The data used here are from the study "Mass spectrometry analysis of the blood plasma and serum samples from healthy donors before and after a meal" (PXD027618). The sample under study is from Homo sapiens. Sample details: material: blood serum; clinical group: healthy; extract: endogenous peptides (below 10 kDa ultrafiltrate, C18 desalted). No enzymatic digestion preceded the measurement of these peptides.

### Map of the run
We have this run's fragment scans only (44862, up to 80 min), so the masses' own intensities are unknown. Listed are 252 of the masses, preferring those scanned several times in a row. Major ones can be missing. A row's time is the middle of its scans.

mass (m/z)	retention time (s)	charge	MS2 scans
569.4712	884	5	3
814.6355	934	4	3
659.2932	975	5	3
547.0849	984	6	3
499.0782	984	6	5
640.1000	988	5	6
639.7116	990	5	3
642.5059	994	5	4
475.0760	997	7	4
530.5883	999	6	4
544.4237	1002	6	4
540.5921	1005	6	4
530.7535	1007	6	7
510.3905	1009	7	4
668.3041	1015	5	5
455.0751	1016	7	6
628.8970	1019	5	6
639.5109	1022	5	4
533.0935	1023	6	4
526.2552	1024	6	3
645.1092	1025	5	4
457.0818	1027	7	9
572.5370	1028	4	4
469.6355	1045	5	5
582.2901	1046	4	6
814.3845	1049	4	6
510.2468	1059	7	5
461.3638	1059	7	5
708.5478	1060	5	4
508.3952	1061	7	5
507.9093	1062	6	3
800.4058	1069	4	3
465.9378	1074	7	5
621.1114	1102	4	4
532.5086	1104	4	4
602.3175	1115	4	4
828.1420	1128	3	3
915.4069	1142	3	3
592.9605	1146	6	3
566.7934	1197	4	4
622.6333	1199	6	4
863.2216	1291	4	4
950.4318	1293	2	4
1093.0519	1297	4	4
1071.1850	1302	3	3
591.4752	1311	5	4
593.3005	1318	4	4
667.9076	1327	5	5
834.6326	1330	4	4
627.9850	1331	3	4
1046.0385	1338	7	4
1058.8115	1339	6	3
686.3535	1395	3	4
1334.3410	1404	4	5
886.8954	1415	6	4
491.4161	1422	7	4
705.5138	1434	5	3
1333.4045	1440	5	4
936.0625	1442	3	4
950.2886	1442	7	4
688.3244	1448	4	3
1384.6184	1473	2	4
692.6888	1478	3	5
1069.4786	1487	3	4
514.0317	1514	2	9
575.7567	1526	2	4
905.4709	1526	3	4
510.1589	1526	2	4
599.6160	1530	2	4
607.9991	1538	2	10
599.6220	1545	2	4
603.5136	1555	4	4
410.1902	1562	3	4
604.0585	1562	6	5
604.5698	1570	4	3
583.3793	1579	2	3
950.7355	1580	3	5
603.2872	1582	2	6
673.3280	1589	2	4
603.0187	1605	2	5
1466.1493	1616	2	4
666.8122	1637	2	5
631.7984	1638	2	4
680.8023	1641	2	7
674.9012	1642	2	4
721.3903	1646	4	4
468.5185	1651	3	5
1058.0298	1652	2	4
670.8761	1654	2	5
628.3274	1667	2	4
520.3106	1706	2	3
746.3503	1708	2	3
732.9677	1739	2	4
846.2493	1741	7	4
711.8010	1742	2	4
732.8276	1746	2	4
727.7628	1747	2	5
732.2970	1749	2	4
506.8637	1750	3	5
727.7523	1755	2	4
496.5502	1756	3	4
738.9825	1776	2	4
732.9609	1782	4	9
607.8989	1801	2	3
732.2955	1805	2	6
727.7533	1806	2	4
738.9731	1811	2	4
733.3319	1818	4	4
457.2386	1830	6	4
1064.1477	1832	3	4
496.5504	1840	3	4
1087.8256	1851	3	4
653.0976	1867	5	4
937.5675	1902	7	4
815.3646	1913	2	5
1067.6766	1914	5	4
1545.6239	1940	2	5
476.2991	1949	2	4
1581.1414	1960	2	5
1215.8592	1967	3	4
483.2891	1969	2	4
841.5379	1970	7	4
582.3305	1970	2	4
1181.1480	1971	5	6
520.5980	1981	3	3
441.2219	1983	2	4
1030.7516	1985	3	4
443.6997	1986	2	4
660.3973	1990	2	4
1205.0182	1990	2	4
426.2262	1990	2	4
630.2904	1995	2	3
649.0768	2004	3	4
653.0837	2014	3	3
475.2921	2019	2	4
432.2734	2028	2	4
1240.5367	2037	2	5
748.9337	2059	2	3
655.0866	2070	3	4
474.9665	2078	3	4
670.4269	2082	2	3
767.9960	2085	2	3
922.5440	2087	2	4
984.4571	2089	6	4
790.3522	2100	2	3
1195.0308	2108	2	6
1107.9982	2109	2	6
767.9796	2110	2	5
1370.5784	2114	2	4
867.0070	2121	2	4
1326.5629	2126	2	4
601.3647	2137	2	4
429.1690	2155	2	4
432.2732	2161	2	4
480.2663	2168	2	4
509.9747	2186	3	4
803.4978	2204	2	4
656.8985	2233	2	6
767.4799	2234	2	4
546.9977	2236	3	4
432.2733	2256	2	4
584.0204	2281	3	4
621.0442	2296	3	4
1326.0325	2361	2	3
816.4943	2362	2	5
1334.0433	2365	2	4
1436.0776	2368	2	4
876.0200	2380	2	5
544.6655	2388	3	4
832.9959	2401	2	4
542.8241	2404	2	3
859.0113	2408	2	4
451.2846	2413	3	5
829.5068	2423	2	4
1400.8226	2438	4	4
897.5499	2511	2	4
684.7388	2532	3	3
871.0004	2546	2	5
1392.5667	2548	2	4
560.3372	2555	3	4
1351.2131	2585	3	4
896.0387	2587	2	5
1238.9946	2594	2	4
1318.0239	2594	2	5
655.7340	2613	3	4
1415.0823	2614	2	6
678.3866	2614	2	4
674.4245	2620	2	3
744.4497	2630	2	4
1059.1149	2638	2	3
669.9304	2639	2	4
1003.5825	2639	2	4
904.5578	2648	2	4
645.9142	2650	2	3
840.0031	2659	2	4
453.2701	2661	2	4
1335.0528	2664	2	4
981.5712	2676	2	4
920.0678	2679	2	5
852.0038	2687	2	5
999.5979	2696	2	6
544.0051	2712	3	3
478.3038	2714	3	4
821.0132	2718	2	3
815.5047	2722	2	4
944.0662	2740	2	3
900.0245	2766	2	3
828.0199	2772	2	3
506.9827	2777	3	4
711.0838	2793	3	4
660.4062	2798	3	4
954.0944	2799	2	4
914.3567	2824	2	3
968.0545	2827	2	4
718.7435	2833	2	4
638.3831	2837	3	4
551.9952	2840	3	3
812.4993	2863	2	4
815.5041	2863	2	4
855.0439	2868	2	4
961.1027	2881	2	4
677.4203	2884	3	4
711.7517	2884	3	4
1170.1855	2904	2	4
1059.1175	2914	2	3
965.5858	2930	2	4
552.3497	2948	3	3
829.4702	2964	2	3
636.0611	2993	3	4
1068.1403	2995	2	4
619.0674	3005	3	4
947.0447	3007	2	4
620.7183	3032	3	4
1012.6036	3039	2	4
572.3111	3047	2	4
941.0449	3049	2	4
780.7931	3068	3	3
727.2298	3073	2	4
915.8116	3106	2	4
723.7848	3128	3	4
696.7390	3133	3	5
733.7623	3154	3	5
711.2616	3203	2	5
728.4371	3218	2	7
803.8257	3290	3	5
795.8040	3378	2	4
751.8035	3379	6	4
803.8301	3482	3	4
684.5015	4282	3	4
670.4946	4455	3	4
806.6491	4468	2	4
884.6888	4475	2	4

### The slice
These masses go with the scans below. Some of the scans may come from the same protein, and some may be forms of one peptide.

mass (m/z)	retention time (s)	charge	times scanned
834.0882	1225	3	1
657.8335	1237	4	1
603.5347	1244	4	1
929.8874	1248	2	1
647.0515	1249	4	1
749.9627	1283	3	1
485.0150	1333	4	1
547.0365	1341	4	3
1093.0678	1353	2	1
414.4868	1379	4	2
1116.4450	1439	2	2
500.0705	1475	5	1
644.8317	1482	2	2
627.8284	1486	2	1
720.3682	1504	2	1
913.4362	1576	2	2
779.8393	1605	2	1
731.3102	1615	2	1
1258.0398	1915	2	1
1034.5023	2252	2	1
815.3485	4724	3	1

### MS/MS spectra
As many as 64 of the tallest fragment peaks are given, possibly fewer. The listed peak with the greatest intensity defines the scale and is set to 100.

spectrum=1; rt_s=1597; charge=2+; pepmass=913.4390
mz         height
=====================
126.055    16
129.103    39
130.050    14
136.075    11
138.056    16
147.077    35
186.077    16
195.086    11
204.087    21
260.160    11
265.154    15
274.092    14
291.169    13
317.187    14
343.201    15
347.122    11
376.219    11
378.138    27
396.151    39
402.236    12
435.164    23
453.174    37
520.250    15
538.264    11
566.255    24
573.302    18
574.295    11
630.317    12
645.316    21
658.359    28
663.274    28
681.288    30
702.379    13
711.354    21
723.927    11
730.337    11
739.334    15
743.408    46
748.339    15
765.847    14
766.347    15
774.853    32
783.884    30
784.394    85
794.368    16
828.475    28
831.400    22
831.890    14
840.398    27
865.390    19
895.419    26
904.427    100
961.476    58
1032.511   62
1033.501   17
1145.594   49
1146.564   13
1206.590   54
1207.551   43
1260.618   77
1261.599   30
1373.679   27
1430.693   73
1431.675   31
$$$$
Identified fragments: y1 at 147.077, y2 at 260.160, y7 at 702.379, y10 at 961.476, y11 at 1032.511, y12 at 1145.594, y12^2 at 573.302, y13 at 1260.618, y14 at 1373.679, y16^2 at 784.394, b3 at 396.151, b4 at 453.174, b5 at 566.255, b6 at 681.288, b7 at 794.368, b8 at 865.390, b15^2 at 748.339, b17^2 at 840.398, y1-NH3 at 130.050, b3-H2O at 378.138, b4-H2O at 435.164, b6-H2O at 663.274, b15-H2O^2 at 739.334, b16-H2O^2 at 774.853, b17-H2O^2 at 831.400, b17-NH3^2 at 831.890, a5 at 538.264, parent-H2O^2 at 904.427, HG internal at 195.086
Likeliest peptide: EEHGIDLAGSDRGASALQ
Probability correct: 0.99

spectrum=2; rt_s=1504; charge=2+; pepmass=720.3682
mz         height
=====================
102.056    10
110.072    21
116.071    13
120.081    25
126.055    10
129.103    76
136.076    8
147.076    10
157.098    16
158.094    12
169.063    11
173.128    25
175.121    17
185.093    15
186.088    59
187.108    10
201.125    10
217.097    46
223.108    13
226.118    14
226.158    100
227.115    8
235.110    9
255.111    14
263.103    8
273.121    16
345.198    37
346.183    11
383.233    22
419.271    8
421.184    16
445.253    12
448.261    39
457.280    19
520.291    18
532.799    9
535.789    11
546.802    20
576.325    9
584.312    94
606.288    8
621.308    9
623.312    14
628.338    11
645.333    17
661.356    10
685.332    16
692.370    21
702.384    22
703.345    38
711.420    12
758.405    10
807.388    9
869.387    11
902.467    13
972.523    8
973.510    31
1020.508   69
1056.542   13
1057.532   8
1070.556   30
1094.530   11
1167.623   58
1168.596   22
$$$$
Identified fragments: y2 at 223.108, y4 at 448.261, y6 at 661.356, y9 at 902.467, y10 at 973.510, y11 at 1070.556, y11^2 at 535.789, y12 at 1167.623, y12^2 at 584.312, b2 at 186.088, b3 at 273.121, b2-NH3 at 169.063, b3-H2O at 255.111, a2 at 158.094, PAG internal at 226.118, imm. F at 120.081
Likeliest peptide: NASPPAGPSNVPKFG
Probability correct: 0.99

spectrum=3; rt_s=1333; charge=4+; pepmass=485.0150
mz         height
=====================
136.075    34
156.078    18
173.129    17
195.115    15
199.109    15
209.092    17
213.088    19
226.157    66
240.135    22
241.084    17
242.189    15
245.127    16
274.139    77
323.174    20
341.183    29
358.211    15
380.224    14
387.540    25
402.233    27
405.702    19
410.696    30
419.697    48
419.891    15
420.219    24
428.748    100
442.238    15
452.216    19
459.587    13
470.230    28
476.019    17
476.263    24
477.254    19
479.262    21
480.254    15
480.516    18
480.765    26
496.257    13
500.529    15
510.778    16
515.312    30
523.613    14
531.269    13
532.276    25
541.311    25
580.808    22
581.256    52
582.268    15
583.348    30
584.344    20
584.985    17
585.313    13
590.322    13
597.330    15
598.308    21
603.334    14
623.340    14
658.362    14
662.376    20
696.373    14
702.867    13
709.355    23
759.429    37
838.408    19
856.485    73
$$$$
Identified fragments: y3 at 274.139, y4 at 402.233, y5 at 515.312, y6 at 662.376, y7 at 759.429, y7^2 at 380.224, y8 at 856.485, y8^2 at 428.748, y10^2 at 541.311, y16^3 at 603.334, y11-NH3^2 at 597.330, b2-H2O at 241.084, b5-H2O at 581.256, b6-H2O at 709.355, b7-H2O at 838.408, b7-H2O^2 at 419.697, b9-H2O^2 at 532.276, b10-H2O^2 at 580.808, b12-H2O^2 at 702.867, parent-H2O^4 at 480.516, parent-NH3^4 at 480.765, PF internal at 245.127, KPD internal at 341.183, PFL internal at 358.211
Likeliest peptide: EEKPDKEPKPPFLKPTG
Probability correct: 0.90

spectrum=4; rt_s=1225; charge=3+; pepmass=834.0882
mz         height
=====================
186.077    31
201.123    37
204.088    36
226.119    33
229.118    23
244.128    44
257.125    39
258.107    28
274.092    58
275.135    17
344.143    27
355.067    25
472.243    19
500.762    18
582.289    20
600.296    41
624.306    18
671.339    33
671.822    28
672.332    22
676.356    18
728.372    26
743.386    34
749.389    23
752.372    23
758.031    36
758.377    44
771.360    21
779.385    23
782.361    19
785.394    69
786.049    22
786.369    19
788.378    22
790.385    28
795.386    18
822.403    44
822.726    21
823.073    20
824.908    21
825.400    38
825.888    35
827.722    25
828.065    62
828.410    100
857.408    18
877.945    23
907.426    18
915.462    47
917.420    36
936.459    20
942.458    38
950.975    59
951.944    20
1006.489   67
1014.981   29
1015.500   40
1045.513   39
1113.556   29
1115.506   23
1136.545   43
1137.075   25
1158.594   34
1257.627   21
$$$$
Identified fragments: y2 at 275.135, y6 at 788.378, y7 at 917.420, y8 at 1045.513, y9 at 1158.594, y15^2 at 915.462, y16^2 at 950.975, b2 at 229.118, b3 at 344.143, b4 at 472.243, b5 at 600.296, b6 at 671.339, b7 at 728.372, b8 at 857.408, b10 at 1115.506, b12^2 at 671.822, b19^2 at 1113.556, y2-H2O at 257.125, y2-NH3 at 258.107, y6-NH3 at 771.360, y12-NH3^2 at 749.389, y14-H2O^2 at 877.945, y16-NH3^2 at 942.458, y17-NH3^2 at 1006.489, b5-H2O at 582.289, a2 at 201.123, parent-NH3^3 at 828.410, DK internal at 244.128
Likeliest peptide: VEDKQAGEEEKVLKEKEQQQQ
Probability correct: 0.99

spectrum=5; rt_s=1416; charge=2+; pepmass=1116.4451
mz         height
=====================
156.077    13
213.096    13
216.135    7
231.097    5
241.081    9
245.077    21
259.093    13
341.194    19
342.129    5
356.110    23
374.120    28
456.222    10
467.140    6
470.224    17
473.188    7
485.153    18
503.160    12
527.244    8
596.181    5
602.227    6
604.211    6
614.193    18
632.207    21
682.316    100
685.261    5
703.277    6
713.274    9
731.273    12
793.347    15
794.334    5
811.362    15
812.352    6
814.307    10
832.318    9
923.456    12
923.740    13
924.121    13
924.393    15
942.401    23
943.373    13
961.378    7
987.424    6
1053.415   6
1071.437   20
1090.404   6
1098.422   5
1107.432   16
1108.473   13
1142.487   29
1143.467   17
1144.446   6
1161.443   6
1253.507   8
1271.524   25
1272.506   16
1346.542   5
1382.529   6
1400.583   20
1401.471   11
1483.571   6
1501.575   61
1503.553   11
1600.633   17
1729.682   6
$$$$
Identified fragments: y1 at 156.077, y2 at 213.096, y3 at 341.194, y4 at 456.222, y6 at 682.316, y7 at 811.362, y8 at 942.401, y9 at 1071.437, y10 at 1142.487, y11 at 1271.524, y12 at 1400.583, b2 at 259.093, b3 at 374.120, b4 at 503.160, b5 at 632.207, b6 at 731.273, b7 at 832.318, b8 at 961.378, b9 at 1090.404, b10 at 1161.443, y7-H2O at 793.347, y7-NH3 at 794.334, y8-H2O at 924.393, y11-H2O at 1253.507, b2-H2O at 241.081, b3-H2O at 356.110, b4-H2O at 485.153, b5-H2O at 614.193, b6-H2O at 713.274, b7-H2O at 814.307, a2 at 231.097, a5 at 604.211, a6 at 703.277, parent-H2O^2 at 1107.432, ED internal at 245.077, PED internal at 342.129, PEDK internal at 470.224, DEEV internal at 473.188, PEDKG internal at 527.244
Likeliest peptide: EEDEEVTEEAEMEPEDKGH
Probability correct: 0.99

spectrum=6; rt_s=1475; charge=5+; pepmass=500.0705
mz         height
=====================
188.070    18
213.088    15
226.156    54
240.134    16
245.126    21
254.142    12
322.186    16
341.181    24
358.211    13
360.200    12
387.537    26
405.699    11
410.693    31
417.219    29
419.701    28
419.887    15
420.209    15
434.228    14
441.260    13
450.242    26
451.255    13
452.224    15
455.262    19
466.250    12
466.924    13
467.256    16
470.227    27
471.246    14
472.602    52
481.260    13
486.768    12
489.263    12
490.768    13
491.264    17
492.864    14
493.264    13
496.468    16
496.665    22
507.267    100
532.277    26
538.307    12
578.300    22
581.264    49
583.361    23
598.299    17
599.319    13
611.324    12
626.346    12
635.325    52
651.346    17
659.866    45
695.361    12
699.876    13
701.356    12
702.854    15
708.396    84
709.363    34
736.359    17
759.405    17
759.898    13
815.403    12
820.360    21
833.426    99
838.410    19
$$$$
Against scan 3, the neutral mass is about 559.29 Da heavier. Shifted by that mass, divided by the ion's charge: that scan's y3 to 833.426 (y8 here), y7^2 to 659.866 (y12^2 here), y8^2 to 708.396 (y13^2 here).
Identified fragments: y2 at 322.186, y3 at 450.242, y4 at 507.267, y4^2 at 254.142, y5 at 578.300, y6 at 635.325, y8 at 833.426, y8^2 at 417.219, y9^2 at 481.260, y12^2 at 659.866, y13^2 at 708.396, y13^3 at 472.602, y8-H2O at 815.403, y12-NH3^2 at 651.346, y13-NH3^2 at 699.876, b5-H2O at 581.264, b6-H2O at 709.363, b7-H2O at 838.410, b7-H2O^2 at 419.701, b9-H2O^2 at 532.277, b12-H2O^2 at 702.854, b13-H2O^2 at 759.405, b13-NH3^2 at 759.898, parent-H2O^5 at 496.468, parent-NH3^5 at 496.665, PD internal at 213.088, KP internal at 226.156, KPD internal at 341.181, PFL internal at 358.211, PPFL internal at 455.262, EKPD internal at 470.227, PPFLK internal at 583.361
Likeliest peptide: EEKPDKEPKPPFLKPTGAGQRF
Probability correct: 0.90

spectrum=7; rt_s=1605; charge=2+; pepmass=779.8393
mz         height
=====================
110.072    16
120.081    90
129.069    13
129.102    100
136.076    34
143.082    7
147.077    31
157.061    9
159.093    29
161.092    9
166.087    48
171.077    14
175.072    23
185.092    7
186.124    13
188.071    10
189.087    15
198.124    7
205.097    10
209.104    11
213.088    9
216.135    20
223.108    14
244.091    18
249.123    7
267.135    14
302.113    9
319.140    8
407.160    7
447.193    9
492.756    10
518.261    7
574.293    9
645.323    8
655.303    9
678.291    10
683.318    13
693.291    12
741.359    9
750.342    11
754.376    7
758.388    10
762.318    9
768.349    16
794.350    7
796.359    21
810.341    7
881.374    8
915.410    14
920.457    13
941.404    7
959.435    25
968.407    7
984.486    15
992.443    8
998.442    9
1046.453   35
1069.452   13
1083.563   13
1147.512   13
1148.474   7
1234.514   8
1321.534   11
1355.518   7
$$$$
Identified fragments: y1 at 205.097, y2 at 319.140, b2 at 213.088, b4 at 447.193, b6 at 683.318, b9 at 941.404, b10 at 998.442, b11 at 1069.452, y2-NH3 at 302.113, a2 at 185.092, imm. H at 110.072, imm. F at 120.081, imm. W at 159.093
Likeliest peptide: PDSFVHGNSGAGNNW
Probability correct: 0.99

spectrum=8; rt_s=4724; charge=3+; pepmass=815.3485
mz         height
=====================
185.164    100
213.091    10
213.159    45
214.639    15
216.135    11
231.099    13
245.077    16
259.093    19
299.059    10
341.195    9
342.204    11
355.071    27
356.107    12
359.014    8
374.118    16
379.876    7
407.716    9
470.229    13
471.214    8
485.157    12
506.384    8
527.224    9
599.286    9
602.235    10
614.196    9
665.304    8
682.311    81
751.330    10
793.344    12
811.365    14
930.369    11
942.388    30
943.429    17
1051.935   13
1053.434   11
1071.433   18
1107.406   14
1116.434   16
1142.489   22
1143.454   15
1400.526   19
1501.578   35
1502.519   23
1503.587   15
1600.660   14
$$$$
Against scan 5, this peptide measures about 212.15 Da heavier. Shared peaks include that scan's y3, y6, y7, y8, y9 and y10. Shifted by that mass: scan 5's b6 to 943.429 (b8 here).
Identified fragments: y3 at 341.195, y6 at 682.311, y7 at 811.365, y8 at 942.388, y9 at 1071.433, y10 at 1142.489, y14 at 1600.660, y18^2 at 1051.935, y19^2 at 1116.434, b2 at 213.159, b3 at 342.204, b8 at 943.429, y7-H2O at 793.344, y9-H2O at 1053.434, y9-H2O^2 at 527.224, a2 at 185.164, TE internal at 231.099, ED internal at 245.077, EE internal at 259.093, EED-H2O internal at 356.107, EED internal at 374.118
Likeliest peptide: VLEEDEEVTEEAEMEPEDKGH
Probability correct: 0.99

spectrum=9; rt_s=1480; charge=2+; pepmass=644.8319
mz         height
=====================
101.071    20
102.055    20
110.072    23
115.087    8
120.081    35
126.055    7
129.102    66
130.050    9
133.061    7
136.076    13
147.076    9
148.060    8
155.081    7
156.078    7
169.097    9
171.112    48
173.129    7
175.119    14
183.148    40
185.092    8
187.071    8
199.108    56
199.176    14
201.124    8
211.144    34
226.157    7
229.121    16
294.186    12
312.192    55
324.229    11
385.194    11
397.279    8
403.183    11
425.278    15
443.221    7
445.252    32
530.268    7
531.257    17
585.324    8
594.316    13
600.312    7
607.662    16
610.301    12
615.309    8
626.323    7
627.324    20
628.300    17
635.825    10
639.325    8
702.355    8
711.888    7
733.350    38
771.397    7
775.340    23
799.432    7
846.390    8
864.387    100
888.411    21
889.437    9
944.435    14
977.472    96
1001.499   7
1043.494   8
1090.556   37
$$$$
Identified fragments: y4 at 403.183, y7 at 733.350, y8 at 864.387, y9 at 977.472, y10 at 1090.556, b2 at 199.108, b3 at 312.192, b4 at 425.278, b11^2 at 600.312, y2-H2O at 187.071, y6-H2O at 628.300, a2 at 171.112, a4 at 397.279, parent-H2O^2 at 635.825, PI-CO internal at 183.148, SP internal at 185.092, PI internal at 211.144, PII internal at 324.229
Likeliest peptide: TPIIMSRSPTDA
Probability correct: 0.99

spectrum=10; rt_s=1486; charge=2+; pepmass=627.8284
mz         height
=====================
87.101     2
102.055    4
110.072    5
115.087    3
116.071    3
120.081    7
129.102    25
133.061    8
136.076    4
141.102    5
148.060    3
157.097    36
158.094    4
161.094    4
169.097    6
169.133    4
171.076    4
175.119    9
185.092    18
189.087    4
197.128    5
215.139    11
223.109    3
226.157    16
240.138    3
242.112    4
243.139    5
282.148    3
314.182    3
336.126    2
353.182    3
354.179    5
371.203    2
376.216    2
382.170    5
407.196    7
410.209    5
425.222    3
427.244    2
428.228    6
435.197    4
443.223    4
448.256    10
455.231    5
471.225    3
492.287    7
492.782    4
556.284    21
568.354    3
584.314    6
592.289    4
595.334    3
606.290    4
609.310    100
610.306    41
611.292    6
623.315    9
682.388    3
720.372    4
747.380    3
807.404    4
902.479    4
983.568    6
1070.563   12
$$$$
Against scan 2, this peptide measures about 185.08 Da lighter. The peaks in common include scan 2's y2, y4, y9, y11 and y12^2.
Identified fragments: y2 at 223.109, y4 at 448.256, y9 at 902.479, y11 at 1070.563, y12^2 at 584.314, b2 at 185.092, b3 at 282.148, b4 at 353.182, b5 at 410.209, b9 at 807.404, y9-NH3^2 at 443.223, a2 at 157.097, GPS internal at 242.112, imm. F at 120.081
Likeliest peptide: SPPAGPSNVPKFG
Probability correct: 0.90

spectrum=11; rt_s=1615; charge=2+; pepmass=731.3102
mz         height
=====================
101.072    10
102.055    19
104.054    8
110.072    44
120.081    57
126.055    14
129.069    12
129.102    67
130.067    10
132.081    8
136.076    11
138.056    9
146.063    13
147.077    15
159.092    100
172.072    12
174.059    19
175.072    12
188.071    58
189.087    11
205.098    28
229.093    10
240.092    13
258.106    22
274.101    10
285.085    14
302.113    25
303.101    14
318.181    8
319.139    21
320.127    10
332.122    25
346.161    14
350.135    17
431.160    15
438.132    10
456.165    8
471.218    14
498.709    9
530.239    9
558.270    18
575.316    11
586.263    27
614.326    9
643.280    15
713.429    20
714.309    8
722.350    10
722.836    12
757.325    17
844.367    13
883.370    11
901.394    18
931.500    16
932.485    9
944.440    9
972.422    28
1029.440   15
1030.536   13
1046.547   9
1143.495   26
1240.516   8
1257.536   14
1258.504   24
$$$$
Relative to scan 7, this peptide measures about 97.06 Da lighter. Recurring here: scan 7's y1 and y2. Moved by the same mass: that scan's b4 to 350.135 (b3 here), b6 to 586.263 (b5 here), b10 to 901.394 (b9 here).
Identified fragments: y1 at 205.098, y2 at 319.139, b3 at 350.135, b5 at 586.263, b6 at 643.280, b7 at 757.325, b8 at 844.367, b9 at 901.394, b10 at 972.422, b11 at 1029.440, b12 at 1143.495, b13 at 1257.536, y2-NH3 at 302.113, y10-NH3^2 at 498.709, b3-H2O at 332.122, b9-H2O at 883.370, b13-NH3 at 1240.516, a2 at 175.072, a5 at 558.270, GN internal at 172.072, NN internal at 229.093, imm. H at 110.072, imm. F at 120.081, imm. W at 159.092
Likeliest peptide: DSFVHGNSGAGNNW
Probability correct: 0.99

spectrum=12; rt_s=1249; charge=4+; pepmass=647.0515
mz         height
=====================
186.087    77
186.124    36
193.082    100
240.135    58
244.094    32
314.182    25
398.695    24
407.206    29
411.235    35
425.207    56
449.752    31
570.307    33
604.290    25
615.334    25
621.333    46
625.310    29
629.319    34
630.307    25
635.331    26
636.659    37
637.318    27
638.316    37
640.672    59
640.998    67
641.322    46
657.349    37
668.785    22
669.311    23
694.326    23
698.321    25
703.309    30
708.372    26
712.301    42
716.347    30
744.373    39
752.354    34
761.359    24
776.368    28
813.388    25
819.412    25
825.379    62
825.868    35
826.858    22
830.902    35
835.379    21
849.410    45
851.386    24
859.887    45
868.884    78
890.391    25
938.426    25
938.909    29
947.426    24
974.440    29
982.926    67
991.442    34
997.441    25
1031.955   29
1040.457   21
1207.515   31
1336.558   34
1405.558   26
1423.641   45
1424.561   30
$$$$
Identified fragments: y2 at 193.082, y7 at 752.354, y8 at 849.410, y8^2 at 425.207, b2 at 186.087, b3 at 314.182, b4 at 411.235, b15^2 at 825.379, b16^2 at 868.884, b18^2 at 982.926, b19^3 at 698.321, y6-NH3 at 604.290, b12-NH3^2 at 630.307, b13-H2O^2 at 694.326, b16-H2O^2 at 859.887, b18-NH3^2 at 974.440, PMKNV internal at 570.307
Likeliest peptide: GQKPPLSTENSHEDESPMKNVSSS
Probability correct: 0.90

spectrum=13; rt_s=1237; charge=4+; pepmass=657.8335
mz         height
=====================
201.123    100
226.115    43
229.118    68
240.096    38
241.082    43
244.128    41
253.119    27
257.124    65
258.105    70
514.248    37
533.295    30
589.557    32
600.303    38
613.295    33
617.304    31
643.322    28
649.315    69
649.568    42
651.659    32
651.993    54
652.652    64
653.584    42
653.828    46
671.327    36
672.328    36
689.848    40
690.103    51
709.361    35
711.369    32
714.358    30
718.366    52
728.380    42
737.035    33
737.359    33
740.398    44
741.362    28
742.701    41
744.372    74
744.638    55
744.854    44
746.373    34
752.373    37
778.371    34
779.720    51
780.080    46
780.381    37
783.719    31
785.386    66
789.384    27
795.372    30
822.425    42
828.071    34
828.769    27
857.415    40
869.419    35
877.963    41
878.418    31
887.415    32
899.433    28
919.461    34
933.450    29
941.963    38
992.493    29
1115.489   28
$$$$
Relative to scan 4, this peptide measures about 128.06 Da heavier. Recurring here: that scan's b2, b5, b6, b8 and b10.
Identified fragments: b2 at 229.118, b5 at 600.303, b6 at 671.327, b8 at 857.415, b10 at 1115.489, b13^2 at 728.380, b19^3 at 742.701, b20^3 at 785.386, b21^3 at 828.071, y2-H2O at 257.124, y2-NH3 at 258.105, y7-NH3 at 899.433, y8-H2O^2 at 514.248, y14-NH3^2 at 877.963, y15-H2O^2 at 941.963, b11-H2O^2 at 613.295, a2 at 201.123, parent-NH3^4 at 653.584
Likeliest peptide: VEDKQAGEEEKVLKEKEQQQQQ
Probability correct: 0.90

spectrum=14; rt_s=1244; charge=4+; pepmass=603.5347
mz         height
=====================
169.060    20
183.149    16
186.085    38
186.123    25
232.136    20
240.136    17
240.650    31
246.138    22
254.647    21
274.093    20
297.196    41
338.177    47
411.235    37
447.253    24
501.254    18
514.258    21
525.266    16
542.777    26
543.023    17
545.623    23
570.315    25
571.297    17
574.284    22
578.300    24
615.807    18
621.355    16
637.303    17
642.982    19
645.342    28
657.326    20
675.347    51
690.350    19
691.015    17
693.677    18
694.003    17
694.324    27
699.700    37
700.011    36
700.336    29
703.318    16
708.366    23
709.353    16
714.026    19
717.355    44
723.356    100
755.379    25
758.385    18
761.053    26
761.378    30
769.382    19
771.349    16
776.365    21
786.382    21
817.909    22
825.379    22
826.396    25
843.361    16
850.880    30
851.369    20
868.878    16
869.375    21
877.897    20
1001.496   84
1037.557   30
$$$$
Against scan 12, the neutral mass is about 174.07 Da lighter. The peaks in common include that scan's b2, b4, b15^2 and b16^2. Shifted by that mass, divided by the ion's charge: that scan's y7 to 578.300 (y5 here), y8 to 675.347 (y6 here), y8^2 to 338.177 (y6^2 here).
Identified fragments: y4 at 447.253, y5 at 578.300, y6 at 675.347, y6^2 at 338.177, b2 at 186.085, b4 at 411.235, b5^2 at 254.647, b15^2 at 825.379, b16^2 at 868.878, y15-H2O^2 at 843.361, b2-NH3 at 169.060, b5-NH3^2 at 246.138, b13-H2O^2 at 694.324, b16^2 13C at 869.375
Likeliest peptide: GQKPPLSTENSHEDESPMKNVS
Probability correct: 0.90

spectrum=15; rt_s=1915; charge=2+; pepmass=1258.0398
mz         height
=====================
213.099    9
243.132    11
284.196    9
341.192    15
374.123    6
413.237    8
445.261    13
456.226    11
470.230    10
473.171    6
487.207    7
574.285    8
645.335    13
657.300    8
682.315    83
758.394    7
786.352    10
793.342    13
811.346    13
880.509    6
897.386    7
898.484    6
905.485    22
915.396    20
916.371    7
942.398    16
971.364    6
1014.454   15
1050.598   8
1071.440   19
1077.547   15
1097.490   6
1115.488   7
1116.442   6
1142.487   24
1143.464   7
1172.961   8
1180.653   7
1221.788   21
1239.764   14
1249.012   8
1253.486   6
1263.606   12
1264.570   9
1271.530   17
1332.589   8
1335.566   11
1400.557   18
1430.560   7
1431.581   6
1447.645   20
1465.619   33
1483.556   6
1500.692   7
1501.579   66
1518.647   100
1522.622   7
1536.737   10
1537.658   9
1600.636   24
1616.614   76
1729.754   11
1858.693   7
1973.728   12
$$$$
Against scan 8, the neutral mass is about 71.04 Da heavier. Recurring here: scan 8's y3, y6, y7, y8, y9, y10 and y19^2. Moved by the same mass: that scan's b2 to 284.196 (b3 here), b3 to 413.237 (b4 here), b8 to 1014.454 (b9 here).
Identified fragments: y2 at 213.099, y3 at 341.192, y4 at 456.226, y6 at 682.315, y7 at 811.346, y8 at 942.398, y9 at 1071.440, y10 at 1142.487, y11 at 1271.530, y12 at 1400.557, y15 at 1729.754, y19^2 at 1116.442, y20^2 at 1172.961, b3 at 284.196, b4 at 413.237, b6 at 657.300, b7 at 786.352, b8 at 915.396, b9 at 1014.454, y7-H2O at 793.342, y11-H2O at 1253.486, b8-H2O at 897.386, b10-H2O at 1097.490, b20-NH3^2 at 1143.464, parent-H2O^2 at 1249.012, LEED internal at 487.207
Likeliest peptide: AVLEEDEEVTEEAEMEPEDKGH
Probability correct: 0.99

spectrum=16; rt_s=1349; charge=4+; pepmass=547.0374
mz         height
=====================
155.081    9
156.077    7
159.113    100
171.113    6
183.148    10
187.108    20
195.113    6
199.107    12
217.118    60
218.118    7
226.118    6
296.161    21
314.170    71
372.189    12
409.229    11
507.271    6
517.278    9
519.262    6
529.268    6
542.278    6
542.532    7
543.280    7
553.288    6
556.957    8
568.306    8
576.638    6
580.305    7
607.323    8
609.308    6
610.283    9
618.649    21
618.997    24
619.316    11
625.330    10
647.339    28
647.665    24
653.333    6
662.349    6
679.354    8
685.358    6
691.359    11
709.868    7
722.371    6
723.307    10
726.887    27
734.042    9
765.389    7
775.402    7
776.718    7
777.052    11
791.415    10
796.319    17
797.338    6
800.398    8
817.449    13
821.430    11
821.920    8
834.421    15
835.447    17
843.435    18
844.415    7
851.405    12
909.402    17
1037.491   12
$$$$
Identified fragments: y2 at 217.118, y3 at 314.170, b2 at 187.108, b7 at 796.319, b8 at 909.402, b9 at 1037.491, y2-H2O at 199.107, y3-H2O at 296.161, y11-H2O^2 at 517.278, b15-NH3^2 at 800.398, a2 at 159.113, parent-H2O^4 at 542.532, GP internal at 155.081, LG internal at 171.113, PP internal at 195.113, PKSGPT internal at 568.306
Likeliest peptide: SVNQDHDLKPLGPKSGPTPPT
Probability correct: 0.90

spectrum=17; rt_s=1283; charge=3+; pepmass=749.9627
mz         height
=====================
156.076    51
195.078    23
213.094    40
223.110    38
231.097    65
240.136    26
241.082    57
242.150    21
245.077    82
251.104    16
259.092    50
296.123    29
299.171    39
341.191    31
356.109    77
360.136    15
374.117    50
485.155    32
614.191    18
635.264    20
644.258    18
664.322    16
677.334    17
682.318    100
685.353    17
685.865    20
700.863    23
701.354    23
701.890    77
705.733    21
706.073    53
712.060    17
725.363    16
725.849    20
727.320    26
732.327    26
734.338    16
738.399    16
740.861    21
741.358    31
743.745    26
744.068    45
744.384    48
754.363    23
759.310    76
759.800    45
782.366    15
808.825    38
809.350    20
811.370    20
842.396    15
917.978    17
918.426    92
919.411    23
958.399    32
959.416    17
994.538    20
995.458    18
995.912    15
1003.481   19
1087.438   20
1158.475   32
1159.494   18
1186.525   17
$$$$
Compared with scan 5, this peptide measures about 15.99 Da heavier. Recurring here: scan 5's b2, b3, y1, y3, y6 and y7. Moved by the same mass: scan 5's y8 to 958.399, y9 to 1087.438, y10 to 1158.475.
Identified fragments: y1 at 156.076, y3 at 341.191, y6 at 682.318, y7 at 811.370, y8 at 958.399, y9 at 1087.438, y10 at 1158.475, y11^2 at 644.258, y13^2 at 759.310, y14^2 at 808.825, b2 at 259.092, b3 at 374.117, y11-H2O^2 at 635.264, b2-H2O at 241.082, b3-H2O at 356.109, b4-H2O at 485.155, b5-H2O at 614.191, a2 at 231.097
Likeliest peptide: EEDEEVTEEAEM[Oxidation]EPEDKGH
Probability correct: 0.99

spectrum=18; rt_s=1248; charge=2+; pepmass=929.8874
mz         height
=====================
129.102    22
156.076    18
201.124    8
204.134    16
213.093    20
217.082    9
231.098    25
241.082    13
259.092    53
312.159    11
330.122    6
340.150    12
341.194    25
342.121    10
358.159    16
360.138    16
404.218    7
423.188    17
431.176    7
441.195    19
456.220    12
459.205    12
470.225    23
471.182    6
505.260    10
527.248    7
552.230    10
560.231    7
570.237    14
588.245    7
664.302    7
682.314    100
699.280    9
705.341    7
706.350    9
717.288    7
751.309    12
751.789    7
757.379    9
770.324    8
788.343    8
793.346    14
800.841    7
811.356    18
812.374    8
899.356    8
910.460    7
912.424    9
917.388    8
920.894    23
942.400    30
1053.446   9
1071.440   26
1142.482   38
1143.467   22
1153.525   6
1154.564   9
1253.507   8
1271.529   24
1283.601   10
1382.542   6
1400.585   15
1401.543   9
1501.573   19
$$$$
Against scan 5, the neutral mass is about 373.12 Da lighter. The peaks in common include that scan's y4, y6, y7, y8, y9, y10, y11 and y12. Moved by the same mass: that scan's b6 to 358.159 (b3 here), b7 to 459.205 (b4 here), b9 to 717.288 (b6 here), b10 to 788.343 (b7 here).
Identified fragments: y1 at 156.076, y3 at 341.194, y4 at 456.220, y6 at 682.314, y7 at 811.356, y8 at 942.400, y9 at 1071.440, y10 at 1142.482, y11 at 1271.529, y12 at 1400.585, y13^2 at 751.309, y14^2 at 800.841, b2 at 259.092, b3 at 358.159, b4 at 459.205, b5 at 588.245, b6 at 717.288, b7 at 788.343, b8 at 917.388, y6-H2O at 664.302, y7-H2O at 793.346, y9-H2O at 1053.446, y11-H2O at 1253.507, y12-H2O at 1382.542, b2-H2O at 241.082, b3-H2O at 340.150, b4-H2O at 441.195, b5-H2O at 570.237, b6-H2O at 699.280, b7-H2O at 770.324, b8-H2O at 899.356, a2 at 231.098, parent-H2O^2 at 920.894, VT internal at 201.124, TEE internal at 360.138, TEEA internal at 431.176, PEDK internal at 470.225, PEDKG internal at 527.248
Likeliest peptide: EEVTEEAEMEPEDKGH
Probability correct: 0.99

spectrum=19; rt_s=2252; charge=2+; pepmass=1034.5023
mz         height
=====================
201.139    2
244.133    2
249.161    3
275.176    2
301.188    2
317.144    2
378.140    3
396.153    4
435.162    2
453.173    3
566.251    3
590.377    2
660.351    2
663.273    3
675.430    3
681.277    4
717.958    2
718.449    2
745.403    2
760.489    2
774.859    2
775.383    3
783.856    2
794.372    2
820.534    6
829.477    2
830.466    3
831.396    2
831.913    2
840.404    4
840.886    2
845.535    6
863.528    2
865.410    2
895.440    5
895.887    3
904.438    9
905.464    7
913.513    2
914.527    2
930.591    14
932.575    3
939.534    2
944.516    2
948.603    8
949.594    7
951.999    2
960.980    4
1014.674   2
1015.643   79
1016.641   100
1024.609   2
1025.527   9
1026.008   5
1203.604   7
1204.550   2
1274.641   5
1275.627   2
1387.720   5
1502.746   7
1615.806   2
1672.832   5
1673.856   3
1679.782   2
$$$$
Relative to scan 1, the neutral mass is about 242.13 Da heavier. Recurring here: scan 1's b3, b4, b5, b6, b7, b8 and b17^2. Shifted by that mass: scan 1's y7 to 944.516 (y9 here), y10 to 1203.604 (y12 here), y11 to 1274.641 (y13 here), y12 to 1387.720 (y14 here), y13 to 1502.746 (y15 here).
Identified fragments: y6 at 660.351, y9 at 944.516, y12 at 1203.604, y13 at 1274.641, y14 at 1387.720, y15 at 1502.746, y16 at 1615.806, y17 at 1672.832, y18^2 at 905.464, b3 at 396.153, b4 at 453.173, b5 at 566.251, b6 at 681.277, b7 at 794.372, b8 at 865.410, b16^2 at 783.856, b17 at 1679.782, b17^2 at 840.404, b18^2 at 904.438, b19^2 at 960.980, b3-H2O at 378.140, b4-H2O at 435.162, b6-H2O at 663.273, b16-H2O^2 at 774.859, b17-H2O^2 at 831.396, b18-H2O^2 at 895.440
Likeliest peptide: EEHGIDLAGSDRGASALQLE
Probability correct: 0.99

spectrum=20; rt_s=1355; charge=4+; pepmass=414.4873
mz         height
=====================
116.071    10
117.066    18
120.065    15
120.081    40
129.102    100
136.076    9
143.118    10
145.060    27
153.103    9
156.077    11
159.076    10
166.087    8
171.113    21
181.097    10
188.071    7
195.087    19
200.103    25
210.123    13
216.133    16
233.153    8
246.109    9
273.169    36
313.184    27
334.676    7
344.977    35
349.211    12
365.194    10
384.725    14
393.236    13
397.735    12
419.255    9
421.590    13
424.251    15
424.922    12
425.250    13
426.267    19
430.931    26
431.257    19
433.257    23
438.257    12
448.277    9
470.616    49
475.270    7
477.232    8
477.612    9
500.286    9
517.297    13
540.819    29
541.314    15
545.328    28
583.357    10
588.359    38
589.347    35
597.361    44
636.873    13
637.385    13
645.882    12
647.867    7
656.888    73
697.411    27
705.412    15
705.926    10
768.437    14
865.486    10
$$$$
Identified fragments: y1 at 120.065, y2 at 233.153, y4 at 448.277, y5 at 545.328, y5^2 at 273.169, y12^2 at 656.888, y12^3 at 438.257, y13^2 at 705.412, y13^3 at 470.616, b2 at 145.060, b3 at 246.109, b15^2 at 768.437, y4-NH3 at 431.257, a2 at 117.066, PSK internal at 313.184, PSKL internal at 426.267, PARFPK internal at 697.411, imm. F at 120.081
Likeliest peptide: SGTPPARFPKAPSKLT
Probability correct: 0.90

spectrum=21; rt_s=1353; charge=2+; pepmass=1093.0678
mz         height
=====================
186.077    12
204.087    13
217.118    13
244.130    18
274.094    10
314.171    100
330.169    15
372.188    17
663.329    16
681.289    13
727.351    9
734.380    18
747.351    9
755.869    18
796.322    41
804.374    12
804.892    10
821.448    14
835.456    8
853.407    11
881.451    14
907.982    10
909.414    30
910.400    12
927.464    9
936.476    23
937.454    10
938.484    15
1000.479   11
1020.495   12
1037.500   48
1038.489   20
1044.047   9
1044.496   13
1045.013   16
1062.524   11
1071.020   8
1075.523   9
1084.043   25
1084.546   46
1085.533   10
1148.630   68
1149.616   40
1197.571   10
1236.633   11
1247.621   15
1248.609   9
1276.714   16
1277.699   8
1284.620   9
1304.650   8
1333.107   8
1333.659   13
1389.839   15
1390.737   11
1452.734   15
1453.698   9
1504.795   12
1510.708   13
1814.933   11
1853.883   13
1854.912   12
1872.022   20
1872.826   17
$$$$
Same neutral mass as scan 16, in a different charge state and at about the same time. Shared peaks include that scan's b7, b8, b9, y2 and y3.
Identified fragments: y2 at 217.118, y3 at 314.171, y10 at 938.484, y12 at 1148.630, y13 at 1276.714, y16^2 at 821.448, b6 at 681.289, b7 at 796.322, b8 at 909.414, b9 at 1037.500, b11 at 1247.621, b12 at 1304.650, b18^2 at 936.476, b18-NH3 at 1854.912, b18-H2O^2 at 927.464, parent-H2O^2 at 1084.043, parent-NH3^2 at 1084.546
Likeliest peptide: SVNQDHDLKPLGPKSGPTPPT
Probability correct: 0.90

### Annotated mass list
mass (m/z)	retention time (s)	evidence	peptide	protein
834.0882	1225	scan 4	VEDKQAGEEEKVLKEKEQQQQ	ABCF1
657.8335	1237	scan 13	VEDKQAGEEEKVLKEKEQQQQQ	ABCF1
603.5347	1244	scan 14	GQKPPLSTENSHEDESPMKNVS	FYB1
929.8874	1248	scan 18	EEVTEEAEMEPEDKGH	TUBB1
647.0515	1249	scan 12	GQKPPLSTENSHEDESPMKNVSSS	FYB1
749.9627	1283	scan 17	EEDEEVTEEAEM[Oxidation]EPEDKGH	TUBB1
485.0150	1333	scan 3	EEKPDKEPKPPFLKPTG	FYB1
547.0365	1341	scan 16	SVNQDHDLKPLGPKSGPTPPT	FYB1
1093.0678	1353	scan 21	SVNQDHDLKPLGPKSGPTPPT	FYB1
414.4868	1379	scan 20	SGTPPARFPKAPSKLT	FYB1
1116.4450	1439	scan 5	EEDEEVTEEAEMEPEDKGH	TUBB1
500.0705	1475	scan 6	EEKPDKEPKPPFLKPTGAGQRF	FYB1
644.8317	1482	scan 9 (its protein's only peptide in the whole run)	TPIIMSRSPTDA	RAP1GAP2 (rests on one peptide)
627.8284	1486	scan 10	SPPAGPSNVPKFG	FYB1
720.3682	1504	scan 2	NASPPAGPSNVPKFG	FYB1
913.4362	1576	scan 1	EEHGIDLAGSDRGASALQ	TUBB1
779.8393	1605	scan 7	PDSFVHGNSGAGNNW	TUBB1
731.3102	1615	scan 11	DSFVHGNSGAGNNW	TUBB1
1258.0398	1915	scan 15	AVLEEDEEVTEEAEMEPEDKGH	TUBB1
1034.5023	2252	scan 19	EEHGIDLAGSDRGASALQLE	TUBB1
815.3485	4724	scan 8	VLEEDEEVTEEAEMEPEDKGH	TUBB1

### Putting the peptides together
- Scans 1, 5, 7, 8, 11, 15, 17, 18 and 19: 8 peptides of Tubulin beta-1 chain (TUBB1, Q9H4B7). These scans cover residues 26-45, 87-101 and 430-451 of its 451 residues.
- Scans 2, 3, 6, 10, 12, 14, 16, 20 and 21: 8 peptides of FYN-binding protein 1 (FYB1, O15117). These scans cover residues 44-58, 71-92, 141-161, 199-222 and 306-321 of its 783 residues.
- Scans 4 and 13: 2 peptides of ATP-binding cassette sub-family F member 1 (ABCF1, Q8NE71). These scans cover residues 47-68 of its 845 residues.